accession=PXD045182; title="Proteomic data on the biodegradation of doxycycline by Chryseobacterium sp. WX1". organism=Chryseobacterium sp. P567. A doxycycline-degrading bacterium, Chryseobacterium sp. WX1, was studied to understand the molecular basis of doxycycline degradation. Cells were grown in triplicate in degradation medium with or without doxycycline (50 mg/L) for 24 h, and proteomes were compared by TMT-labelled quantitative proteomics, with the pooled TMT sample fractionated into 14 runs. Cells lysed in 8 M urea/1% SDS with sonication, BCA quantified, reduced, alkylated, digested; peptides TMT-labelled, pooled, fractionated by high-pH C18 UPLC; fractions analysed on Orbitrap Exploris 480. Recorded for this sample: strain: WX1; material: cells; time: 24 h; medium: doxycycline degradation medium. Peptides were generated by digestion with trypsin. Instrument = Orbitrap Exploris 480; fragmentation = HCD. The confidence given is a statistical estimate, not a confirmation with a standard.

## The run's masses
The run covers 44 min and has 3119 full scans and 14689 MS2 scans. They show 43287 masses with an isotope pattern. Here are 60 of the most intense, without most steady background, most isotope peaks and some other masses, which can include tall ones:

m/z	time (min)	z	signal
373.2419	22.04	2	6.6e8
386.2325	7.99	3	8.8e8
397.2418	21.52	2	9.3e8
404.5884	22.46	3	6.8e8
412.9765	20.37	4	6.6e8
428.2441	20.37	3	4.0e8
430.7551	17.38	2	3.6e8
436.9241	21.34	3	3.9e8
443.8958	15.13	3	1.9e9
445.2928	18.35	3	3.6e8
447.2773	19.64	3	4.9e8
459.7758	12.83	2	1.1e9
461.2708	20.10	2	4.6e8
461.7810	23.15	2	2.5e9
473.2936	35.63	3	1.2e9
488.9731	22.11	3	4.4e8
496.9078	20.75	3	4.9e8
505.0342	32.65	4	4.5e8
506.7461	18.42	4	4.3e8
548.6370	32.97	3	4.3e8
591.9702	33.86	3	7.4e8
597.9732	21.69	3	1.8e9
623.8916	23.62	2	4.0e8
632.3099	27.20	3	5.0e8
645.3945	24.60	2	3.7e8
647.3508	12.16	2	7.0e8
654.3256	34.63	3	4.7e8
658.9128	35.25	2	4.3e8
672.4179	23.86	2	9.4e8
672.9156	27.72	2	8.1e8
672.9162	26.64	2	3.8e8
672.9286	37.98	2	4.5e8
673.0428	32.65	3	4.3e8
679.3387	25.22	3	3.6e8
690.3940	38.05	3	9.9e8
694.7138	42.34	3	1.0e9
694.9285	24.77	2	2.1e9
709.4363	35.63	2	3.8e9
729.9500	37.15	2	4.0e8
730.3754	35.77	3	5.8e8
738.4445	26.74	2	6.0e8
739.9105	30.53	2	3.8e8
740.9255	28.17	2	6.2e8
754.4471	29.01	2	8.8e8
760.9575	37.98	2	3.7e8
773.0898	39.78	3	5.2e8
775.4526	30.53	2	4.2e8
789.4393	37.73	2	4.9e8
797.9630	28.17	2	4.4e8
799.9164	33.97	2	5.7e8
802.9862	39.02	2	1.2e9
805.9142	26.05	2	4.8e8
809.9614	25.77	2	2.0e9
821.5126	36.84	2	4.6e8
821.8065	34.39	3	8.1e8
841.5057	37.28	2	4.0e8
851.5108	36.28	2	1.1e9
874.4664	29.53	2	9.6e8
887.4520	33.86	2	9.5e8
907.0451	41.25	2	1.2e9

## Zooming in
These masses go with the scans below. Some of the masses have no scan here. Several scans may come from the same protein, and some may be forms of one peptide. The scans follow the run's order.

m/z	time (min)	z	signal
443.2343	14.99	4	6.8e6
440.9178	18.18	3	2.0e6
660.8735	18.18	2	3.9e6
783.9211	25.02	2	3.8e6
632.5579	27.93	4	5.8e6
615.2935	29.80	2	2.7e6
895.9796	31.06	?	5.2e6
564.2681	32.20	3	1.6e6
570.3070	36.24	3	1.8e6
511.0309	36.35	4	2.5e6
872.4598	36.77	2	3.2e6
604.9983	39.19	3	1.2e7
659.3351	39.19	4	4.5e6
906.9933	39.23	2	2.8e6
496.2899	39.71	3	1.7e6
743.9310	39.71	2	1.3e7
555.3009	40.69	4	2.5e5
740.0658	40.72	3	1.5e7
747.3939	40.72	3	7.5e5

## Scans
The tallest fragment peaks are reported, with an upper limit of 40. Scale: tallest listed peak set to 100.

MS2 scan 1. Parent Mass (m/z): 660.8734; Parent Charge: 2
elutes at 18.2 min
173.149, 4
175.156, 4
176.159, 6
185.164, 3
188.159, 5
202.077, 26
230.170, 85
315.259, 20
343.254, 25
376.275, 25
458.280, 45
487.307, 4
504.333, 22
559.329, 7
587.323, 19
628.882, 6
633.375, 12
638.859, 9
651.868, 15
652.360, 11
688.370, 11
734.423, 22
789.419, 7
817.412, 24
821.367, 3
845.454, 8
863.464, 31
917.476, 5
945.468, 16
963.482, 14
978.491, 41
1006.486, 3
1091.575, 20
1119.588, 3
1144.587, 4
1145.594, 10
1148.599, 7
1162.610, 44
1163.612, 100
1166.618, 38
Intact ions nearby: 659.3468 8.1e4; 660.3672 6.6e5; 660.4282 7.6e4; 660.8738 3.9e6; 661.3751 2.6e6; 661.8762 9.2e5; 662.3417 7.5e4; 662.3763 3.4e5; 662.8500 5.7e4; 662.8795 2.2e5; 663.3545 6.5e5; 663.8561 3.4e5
Fragment assignments: 376.275: y1 | 504.333: y2 | 633.375: y3 | 734.423: y4 | 863.464: y5 | 978.491: y6 | 343.254: b1 | 458.280: b2 | 587.323: b3 | 688.370: b4 | 817.412: b5 | 945.468: b6 | 487.307: y2-NH3 | 845.454: y5-H2O | 315.259: a1 | 559.329: a3 | 789.419: a5 | 917.476: a6 | 651.868: parent-H2O^2 | 652.360: parent-NH3^2 | 230.170: cleaved tag
Sequences that fit:
1) (tmt)-IDETEQK(tmt): high
Source protein: Response regulator transcription factor (EU348_12430, A0A411DNK9, Chryseobacterium indologenes)

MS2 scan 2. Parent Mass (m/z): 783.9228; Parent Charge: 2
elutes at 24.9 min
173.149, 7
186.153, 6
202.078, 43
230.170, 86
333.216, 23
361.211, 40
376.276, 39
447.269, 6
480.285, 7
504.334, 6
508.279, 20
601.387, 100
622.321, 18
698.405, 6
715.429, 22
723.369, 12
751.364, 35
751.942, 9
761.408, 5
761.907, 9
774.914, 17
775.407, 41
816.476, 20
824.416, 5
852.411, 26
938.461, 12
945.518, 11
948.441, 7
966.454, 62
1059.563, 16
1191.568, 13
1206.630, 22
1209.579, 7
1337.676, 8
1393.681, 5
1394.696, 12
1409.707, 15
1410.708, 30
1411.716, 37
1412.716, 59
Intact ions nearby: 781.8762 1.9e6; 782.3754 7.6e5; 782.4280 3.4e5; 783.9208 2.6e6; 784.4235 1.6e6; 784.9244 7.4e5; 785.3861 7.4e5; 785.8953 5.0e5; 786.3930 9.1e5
Fragment assignments: 376.276: y1 | 504.334: y2 | 601.387: y3 | 715.429: y4 | 816.476: y5 | 945.518: y6 | 1059.563: y7 | 1206.630: y8 | 361.211: b1 | 508.279: b2 | 622.321: b3 | 751.364: b4 | 852.411: b5 | 966.454: b6 | 1191.568: b8 | 698.405: y4-NH3 | 948.441: b6-H2O | 333.216: a1 | 480.285: a2 | 723.369: a4 | 824.416: a5 | 938.461: a6 | 774.914: parent-H2O^2 | 775.407: parent-NH3^2 | 230.170: cleaved tag
Sequences that fit:
1) (tmt)-MFNETNPQK(tmt): high
Source protein: Transketolase (EU348_10100, A0A411DMD5, Chryseobacterium indologenes)

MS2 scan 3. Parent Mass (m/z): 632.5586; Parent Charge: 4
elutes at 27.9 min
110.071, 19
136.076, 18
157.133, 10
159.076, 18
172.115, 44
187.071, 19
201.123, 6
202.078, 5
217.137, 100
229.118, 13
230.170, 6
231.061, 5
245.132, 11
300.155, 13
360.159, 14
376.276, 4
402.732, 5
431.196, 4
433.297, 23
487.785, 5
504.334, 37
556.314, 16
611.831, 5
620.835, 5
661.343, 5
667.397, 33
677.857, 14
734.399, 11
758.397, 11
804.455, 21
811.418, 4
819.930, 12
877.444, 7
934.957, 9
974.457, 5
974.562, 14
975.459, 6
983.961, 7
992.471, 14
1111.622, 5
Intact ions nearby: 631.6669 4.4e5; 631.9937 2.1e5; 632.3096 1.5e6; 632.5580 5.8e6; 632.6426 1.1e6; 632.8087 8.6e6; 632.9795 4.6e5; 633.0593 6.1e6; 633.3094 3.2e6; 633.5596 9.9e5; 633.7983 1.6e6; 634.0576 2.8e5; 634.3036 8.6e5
Fragment assignments: 376.276: y1 | 433.297: y2 | 504.334: y3 | 667.397: y4 | 804.455: y5 | 402.732: y5^2 | 974.562: y7 | 487.785: y7^2 | 1111.622: y8 | 556.314: y8^2 | 620.835: y9^2 | 677.857: y10^2 | 734.399: y11^2 | 819.930: y13^2 | 877.444: y14^2 | 934.957: y15^2 | 992.471: y16^2 | 245.132: b2 | 360.159: b3 | 431.196: b4 | 611.831: y9-H2O^2 | 811.418: y13-NH3^2 | 983.961: y16-NH3^2 | 217.137: a2 | 159.076: internal-DA-CO | 187.071: internal-DA | 201.123: internal-ID-CO | 229.118: internal-ID | 231.061: internal-DD | 300.155: internal-IDA | 110.071: imm. H | 136.076: imm. Y | 230.170: cleaved tag
Sequences that fit:
1) MIDALDDDGNLNEHGLHYAGK(tmt): high
Source protein: Valine--tRNA ligase (valS, A0A5R9PMK1, Chryseobacterium indologenes)

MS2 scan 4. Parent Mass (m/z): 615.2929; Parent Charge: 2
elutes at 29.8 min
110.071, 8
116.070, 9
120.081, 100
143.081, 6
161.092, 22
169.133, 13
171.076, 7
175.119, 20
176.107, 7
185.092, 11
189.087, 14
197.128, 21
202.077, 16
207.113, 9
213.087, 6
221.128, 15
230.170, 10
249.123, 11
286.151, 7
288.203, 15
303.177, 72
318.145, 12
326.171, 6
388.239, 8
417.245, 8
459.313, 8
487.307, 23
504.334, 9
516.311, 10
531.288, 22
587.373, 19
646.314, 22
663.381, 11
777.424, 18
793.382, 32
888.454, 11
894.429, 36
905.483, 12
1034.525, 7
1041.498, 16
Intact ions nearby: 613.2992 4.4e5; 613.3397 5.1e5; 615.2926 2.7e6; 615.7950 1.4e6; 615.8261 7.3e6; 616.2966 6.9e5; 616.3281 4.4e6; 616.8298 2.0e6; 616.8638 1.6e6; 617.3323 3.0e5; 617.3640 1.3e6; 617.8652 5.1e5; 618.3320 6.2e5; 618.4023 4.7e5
Fragment assignments: 175.119: y1 | 303.177: y2 | 531.288: y4 | 646.314: y5 | 793.382: y6 | 894.429: y7 | 1041.498: y8 | 189.087: b2 | 286.151: y2-NH3 | 171.076: b2-H2O | 318.145: b3-H2O | 161.092: a2 | 221.128: internal-FT-CO | 249.123: internal-FT | 120.081: imm. F
Sequences that fit:
1) TSFTFDIDQR: high
Source protein: Cell surface protein SprA (sprA, A0A411DU86, Chryseobacterium indologenes)

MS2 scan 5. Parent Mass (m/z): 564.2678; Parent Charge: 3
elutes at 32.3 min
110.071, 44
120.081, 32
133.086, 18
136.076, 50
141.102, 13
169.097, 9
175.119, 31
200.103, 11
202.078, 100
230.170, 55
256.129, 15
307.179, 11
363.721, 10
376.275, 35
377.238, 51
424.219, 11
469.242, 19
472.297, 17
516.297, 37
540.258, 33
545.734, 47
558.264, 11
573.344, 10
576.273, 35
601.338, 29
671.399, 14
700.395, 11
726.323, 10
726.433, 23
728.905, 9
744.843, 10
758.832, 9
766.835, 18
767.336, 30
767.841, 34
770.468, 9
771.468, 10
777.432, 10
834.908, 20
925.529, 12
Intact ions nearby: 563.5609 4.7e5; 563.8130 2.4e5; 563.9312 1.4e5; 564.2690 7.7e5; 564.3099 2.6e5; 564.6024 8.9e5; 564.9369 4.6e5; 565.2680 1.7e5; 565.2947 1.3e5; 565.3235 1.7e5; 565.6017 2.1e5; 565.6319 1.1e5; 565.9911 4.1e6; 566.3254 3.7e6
Fragment assignments: 175.119: y1 | 540.258: y4 | 726.323: y6 | 545.734: y9^2 | 472.297: b2 | 601.338: b3 | 573.344: a3 | 558.264: parent-H2O^3 | 120.081: imm. F | 230.170: cleaved tag
Sequences that fit:
1) (tmt)-IEEVNEADMFSR, carrying a sodium ion in place of a proton (+21.982 Da) at an undetermined site: fairly high
Source protein: Sugar kinase (EU348_16525, A0A411DQR2, Chryseobacterium indologenes)

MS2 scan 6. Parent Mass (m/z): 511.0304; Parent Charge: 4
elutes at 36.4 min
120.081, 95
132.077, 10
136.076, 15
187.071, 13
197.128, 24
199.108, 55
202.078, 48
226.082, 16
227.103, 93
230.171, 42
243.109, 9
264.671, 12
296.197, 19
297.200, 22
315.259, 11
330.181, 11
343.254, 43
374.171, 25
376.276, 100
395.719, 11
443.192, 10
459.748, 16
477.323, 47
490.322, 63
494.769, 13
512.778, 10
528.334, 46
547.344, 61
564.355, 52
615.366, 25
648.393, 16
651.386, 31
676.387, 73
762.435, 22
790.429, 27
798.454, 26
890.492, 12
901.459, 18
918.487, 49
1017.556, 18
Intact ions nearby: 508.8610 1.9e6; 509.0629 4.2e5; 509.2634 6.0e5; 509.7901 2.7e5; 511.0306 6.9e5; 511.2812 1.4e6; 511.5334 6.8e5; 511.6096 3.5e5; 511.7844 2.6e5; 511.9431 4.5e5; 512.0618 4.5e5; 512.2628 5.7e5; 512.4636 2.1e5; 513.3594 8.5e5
Fragment assignments: 376.276: y1 | 477.323: y2 | 564.355: y3 | 651.386: y4 | 798.454: y5 | 512.778: y7^2 | 343.254: b1 | 490.322: b2 | 547.344: b3 | 676.387: b4 | 790.429: b5 | 918.487: b6 | 1017.556: b7 | 901.459: b6-NH3 | 315.259: a1 | 648.393: a4 | 762.435: a5 | 890.492: a6 | 187.071: internal-GE | 197.128: internal-VP | 199.108: internal-PE-CO | 227.103: internal-PE | 243.109: internal-NQ | 374.171: internal-PEF | 120.081: imm. F | 230.171: cleaved tag
Sequences that fit:
1) (tmt)-IFGENQVPEFSSTK(tmt): high
Source protein: Beta-ketoacyl-[acyl-carrier-protein] synthase family protein (EG352_13355, A0AAD0YXD5, Chryseobacterium indologenes)

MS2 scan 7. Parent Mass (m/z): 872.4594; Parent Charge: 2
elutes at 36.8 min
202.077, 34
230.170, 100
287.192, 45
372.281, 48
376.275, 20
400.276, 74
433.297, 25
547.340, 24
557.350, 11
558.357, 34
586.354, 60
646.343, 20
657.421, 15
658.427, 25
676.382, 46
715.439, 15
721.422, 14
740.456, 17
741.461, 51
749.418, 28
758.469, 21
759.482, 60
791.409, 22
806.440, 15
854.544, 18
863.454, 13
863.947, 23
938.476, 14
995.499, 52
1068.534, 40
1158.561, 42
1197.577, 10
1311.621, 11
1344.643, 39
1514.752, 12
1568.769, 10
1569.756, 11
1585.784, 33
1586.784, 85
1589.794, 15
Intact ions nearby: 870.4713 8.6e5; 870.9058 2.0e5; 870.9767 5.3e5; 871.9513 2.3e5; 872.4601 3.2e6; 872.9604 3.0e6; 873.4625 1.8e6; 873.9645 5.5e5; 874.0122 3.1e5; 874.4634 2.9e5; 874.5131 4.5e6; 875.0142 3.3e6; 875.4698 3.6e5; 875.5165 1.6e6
Fragment assignments: 376.275: y1 | 433.297: y2 | 547.340: y3 | 676.382: y4 | 791.409: y5 | 938.476: y6 | 995.499: y7 | 1158.561: y8 | 1344.643: y9 | 287.192: b1 | 400.276: b2 | 586.354: b3 | 749.418: b4 | 806.440: b5 | 1068.534: b7 | 1197.577: b8 | 1311.621: b9 | 372.281: a2 | 558.357: a3 | 721.422: a4 | 863.454: parent-H2O^2 | 863.947: parent-NH3^2 | 230.170: cleaved tag
Sequences that fit:
1) (tmt)-GIWYGFDENGK(tmt): high
Source protein: MORN repeat variant (EU348_11705, A0A411DN61, Chryseobacterium indologenes)

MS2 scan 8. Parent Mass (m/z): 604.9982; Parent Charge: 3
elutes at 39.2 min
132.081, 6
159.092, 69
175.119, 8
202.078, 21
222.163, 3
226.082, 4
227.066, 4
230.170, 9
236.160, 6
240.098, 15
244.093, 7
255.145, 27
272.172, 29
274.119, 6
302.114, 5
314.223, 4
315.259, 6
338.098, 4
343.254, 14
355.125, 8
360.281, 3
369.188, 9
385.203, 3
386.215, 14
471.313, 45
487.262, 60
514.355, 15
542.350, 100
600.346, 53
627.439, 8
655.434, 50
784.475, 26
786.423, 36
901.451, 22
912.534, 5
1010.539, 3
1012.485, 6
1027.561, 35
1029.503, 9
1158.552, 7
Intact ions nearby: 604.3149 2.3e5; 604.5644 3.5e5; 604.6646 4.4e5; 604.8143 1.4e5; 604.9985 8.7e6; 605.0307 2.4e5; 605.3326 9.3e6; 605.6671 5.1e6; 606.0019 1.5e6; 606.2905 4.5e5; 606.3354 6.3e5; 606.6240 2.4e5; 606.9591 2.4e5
Fragment assignments: 175.119: y1 | 272.172: y2 | 386.215: y3 | 487.262: y4 | 600.346: y5 | 786.423: y6 | 901.451: y7 | 1029.503: y8 | 1158.552: y9 | 343.254: b1 | 471.313: b2 | 542.350: b3 | 655.434: b4 | 784.475: b5 | 912.534: b6 | 1027.561: b7 | 255.145: y2-NH3 | 369.188: y3-NH3 | 385.203: y6-NH3^2 | 1012.485: y8-NH3 | 1010.539: b7-NH3 | 315.259: a1 | 514.355: a3 | 627.439: a4 | 244.093: internal-QD | 274.119: internal-DW-CO | 302.114: internal-DW | 159.092: imm. W | 230.170: cleaved tag
Sequences that fit:
1) (tmt)-IQAIEQDWLTNPR: high
Source protein: Isocitrate lyase (aceA, A0A411DK10, Chryseobacterium indologenes)

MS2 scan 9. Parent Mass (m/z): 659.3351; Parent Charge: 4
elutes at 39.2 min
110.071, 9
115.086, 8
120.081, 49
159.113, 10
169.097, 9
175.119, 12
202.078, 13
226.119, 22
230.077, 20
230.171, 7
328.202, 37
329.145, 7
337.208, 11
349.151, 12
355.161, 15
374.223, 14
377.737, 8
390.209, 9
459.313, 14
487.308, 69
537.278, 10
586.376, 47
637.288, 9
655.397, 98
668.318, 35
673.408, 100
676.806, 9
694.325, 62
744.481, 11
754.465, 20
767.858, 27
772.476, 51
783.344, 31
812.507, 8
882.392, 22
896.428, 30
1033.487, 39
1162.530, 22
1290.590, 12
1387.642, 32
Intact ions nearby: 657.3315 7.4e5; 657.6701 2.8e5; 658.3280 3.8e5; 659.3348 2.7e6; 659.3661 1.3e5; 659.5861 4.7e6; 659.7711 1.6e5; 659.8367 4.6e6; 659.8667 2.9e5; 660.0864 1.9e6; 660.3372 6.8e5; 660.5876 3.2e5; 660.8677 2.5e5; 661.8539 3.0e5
Fragment assignments: 175.119: y1 | 390.209: y3 | 537.278: y4 | 668.318: y5 | 783.344: y6 | 896.428: y7 | 1033.487: y8 | 1162.530: y9 | 1290.590: y10 | 1387.642: y11 | 694.325: y11^2 | 767.858: y12^2 | 882.392: y15^2 | 374.223: b2 | 487.308: b3 | 586.376: b4 | 673.408: b5 | 772.476: b6 | 637.288: y10-NH3^2 | 655.397: b5-H2O | 754.465: b6-H2O | 459.313: a3 | 744.481: a6 | 226.119: internal-PQ | 230.077: internal-GGD | 329.145: internal-VGGD | 355.161: internal-PQE | 110.071: imm. H | 120.081: imm. F | 230.171: cleaved tag
Sequences that fit:
1) (tmt)-SGIVSVVGGDFPQEHLDMFTNR: high
Source protein: a variant or close relative of Sugar kinase (EU348_16525, A0A411DQR2, Chryseobacterium indologenes)

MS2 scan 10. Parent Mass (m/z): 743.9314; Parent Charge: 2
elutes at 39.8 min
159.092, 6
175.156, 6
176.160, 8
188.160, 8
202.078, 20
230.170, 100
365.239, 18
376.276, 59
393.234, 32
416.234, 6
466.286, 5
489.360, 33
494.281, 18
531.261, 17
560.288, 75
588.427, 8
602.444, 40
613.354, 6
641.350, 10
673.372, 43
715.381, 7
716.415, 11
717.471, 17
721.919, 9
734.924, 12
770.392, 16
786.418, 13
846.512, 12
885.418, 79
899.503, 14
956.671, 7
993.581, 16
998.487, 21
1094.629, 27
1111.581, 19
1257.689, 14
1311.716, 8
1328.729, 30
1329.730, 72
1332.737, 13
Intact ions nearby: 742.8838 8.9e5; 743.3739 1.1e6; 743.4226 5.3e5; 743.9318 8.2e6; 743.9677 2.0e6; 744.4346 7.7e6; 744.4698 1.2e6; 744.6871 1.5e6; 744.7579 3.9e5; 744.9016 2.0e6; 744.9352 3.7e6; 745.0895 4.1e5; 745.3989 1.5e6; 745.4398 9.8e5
Fragment assignments: 376.276: y1 | 489.360: y2 | 602.444: y3 | 717.471: y4 | 846.512: y5 | 993.581: y6 | 1094.629: y7 | 393.234: b1 | 494.281: b2 | 641.350: b3 | 770.392: b4 | 885.418: b5 | 1111.581: b7 | 365.239: a1 | 466.286: a2 | 613.354: a3 | 734.924: parent-H2O^2 | 230.170: cleaved tag
Sequences that fit:
1) (tmt)-YTFEDILK(tmt): high
Source protein: MORN repeat variant (EU348_11705, A0A411DN61, Chryseobacterium indologenes)
Likely also present: (tmt)-ADDLAAIVIK(tmt) (2+, m/z 743.97): 416.234: b2 | 531.261: b3 | 588.427: y3 | 715.381: b5 | 786.418: b6 | 899.503: b7 | 956.671: y7

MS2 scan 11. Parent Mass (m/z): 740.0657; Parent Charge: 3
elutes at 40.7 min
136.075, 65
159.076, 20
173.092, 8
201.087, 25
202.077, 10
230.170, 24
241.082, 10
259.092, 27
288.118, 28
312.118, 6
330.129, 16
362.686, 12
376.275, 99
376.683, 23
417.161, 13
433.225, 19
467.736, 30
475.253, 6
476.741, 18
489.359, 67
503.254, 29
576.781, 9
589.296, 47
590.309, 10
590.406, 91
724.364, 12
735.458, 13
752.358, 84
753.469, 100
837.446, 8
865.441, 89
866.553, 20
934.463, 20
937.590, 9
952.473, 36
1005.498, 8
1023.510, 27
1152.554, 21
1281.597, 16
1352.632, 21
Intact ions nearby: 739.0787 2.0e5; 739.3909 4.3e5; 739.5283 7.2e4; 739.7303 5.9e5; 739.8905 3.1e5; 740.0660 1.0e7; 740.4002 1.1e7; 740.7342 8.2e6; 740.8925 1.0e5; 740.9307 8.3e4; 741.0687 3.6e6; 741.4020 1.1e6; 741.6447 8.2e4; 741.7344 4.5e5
Fragment assignments: 376.275: y1 | 489.359: y2 | 590.406: y3 | 753.469: y4 | 866.553: y5 | 937.590: y6 | 475.253: b2 | 589.296: b3 | 752.358: b4 | 865.441: b5 | 952.473: b6 | 1023.510: b7 | 1152.554: b8 | 1281.597: b9 | 1352.632: b10 | 735.458: y4-H2O | 934.463: b6-H2O | 1005.498: b7-H2O | 724.364: a4 | 837.446: a5 | 159.076: internal-SA | 173.092: internal-AE-CO | 201.087: internal-AE | 241.082: internal-EE-H2O | 259.092: internal-EE | 288.118: internal-SAE | 312.118: internal-AEE-H2O | 330.129: internal-AEE | 417.161: internal-SAEE | 136.075: imm. Y | 230.170: cleaved tag
Sequences that fit:
1) (tmt)-MNNYISAEEAIYTIK(tmt): high
Source protein: Acetyl-CoA hydrolase/transferase family protein (EU348_15525, A0A411DQA6, Chryseobacterium indologenes)

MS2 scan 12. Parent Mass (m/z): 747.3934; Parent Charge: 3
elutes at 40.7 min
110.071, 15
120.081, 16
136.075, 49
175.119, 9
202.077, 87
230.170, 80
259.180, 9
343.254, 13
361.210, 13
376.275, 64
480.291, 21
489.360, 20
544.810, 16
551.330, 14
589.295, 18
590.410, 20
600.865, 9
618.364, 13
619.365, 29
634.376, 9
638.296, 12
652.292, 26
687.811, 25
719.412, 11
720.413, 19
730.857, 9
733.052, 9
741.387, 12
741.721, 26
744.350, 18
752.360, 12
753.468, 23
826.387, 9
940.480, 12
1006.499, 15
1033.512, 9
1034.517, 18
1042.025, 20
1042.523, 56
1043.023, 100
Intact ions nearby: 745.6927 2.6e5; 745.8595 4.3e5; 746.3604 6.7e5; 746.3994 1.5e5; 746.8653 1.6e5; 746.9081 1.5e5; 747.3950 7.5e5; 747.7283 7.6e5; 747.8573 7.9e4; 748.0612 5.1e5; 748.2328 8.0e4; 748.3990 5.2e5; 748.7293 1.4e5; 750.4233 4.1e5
Fragment assignments: none made
Sequences that fit: no peptide assigned

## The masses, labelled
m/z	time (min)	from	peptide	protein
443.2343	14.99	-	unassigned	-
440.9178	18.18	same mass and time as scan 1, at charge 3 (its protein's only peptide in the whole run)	(tmt)-IDETEQK(tmt)	Response regulator transcription factor (A0A411DNK9) (rests on one peptide)
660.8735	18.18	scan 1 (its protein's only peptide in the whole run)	(tmt)-IDETEQK(tmt)	Response regulator transcription factor (A0A411DNK9) (rests on one peptide)
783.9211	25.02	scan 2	(tmt)-MFNETNPQK(tmt)	Transketolase (A0A411DMD5)
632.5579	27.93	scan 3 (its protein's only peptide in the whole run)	MIDALDDDGNLNEHGLHYAGK(tmt)	valS (rests on one peptide)
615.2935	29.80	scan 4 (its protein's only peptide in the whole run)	TSFTFDIDQR	sprA (rests on one peptide)
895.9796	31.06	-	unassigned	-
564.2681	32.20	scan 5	(tmt)-IEEVNEADMFSR with a sodium ion in place of a proton (+21.982 Da); the site is not settled	Sugar kinase (A0A411DQR2)
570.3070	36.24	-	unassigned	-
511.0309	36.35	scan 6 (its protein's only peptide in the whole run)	(tmt)-IFGENQVPEFSSTK(tmt)	Beta-ketoacyl-[acyl-carrier-protein] synthase family protein (A0AAD0YXD5) (rests on one peptide)
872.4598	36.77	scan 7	(tmt)-GIWYGFDENGK(tmt)	MORN repeat variant (A0A411DN61)
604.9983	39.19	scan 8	(tmt)-IQAIEQDWLTNPR	aceA
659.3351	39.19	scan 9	(tmt)-SGIVSVVGGDFPQEHLDMFTNR	a variant or close relative of Sugar kinase (A0A411DQR2)
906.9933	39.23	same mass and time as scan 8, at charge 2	(tmt)-IQAIEQDWLTNPR	aceA
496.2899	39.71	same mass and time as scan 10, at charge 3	(tmt)-YTFEDILK(tmt)	MORN repeat variant (A0A411DN61)
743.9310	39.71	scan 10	(tmt)-YTFEDILK(tmt)	MORN repeat variant (A0A411DN61)
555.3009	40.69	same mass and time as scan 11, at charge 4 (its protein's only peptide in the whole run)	(tmt)-MNNYISAEEAIYTIK(tmt)	Acetyl-CoA hydrolase/transferase family protein (A0A411DQA6) (rests on one peptide)
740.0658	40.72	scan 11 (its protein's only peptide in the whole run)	(tmt)-MNNYISAEEAIYTIK(tmt)	Acetyl-CoA hydrolase/transferase family protein (A0A411DQA6) (rests on one peptide)
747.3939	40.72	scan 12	unassigned	-

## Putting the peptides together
- Scans 5 and 9: 2 peptides of Sugar kinase (EU348_16525, A0A411DQR2, Chryseobacterium indologenes) or of its close relatives.
- Scans 7 and 10: 2 peptides of MORN repeat variant (EU348_11705, A0A411DN61, Chryseobacterium indologenes). These scans cover residues 112-122 and 135-142 of its 211 residues.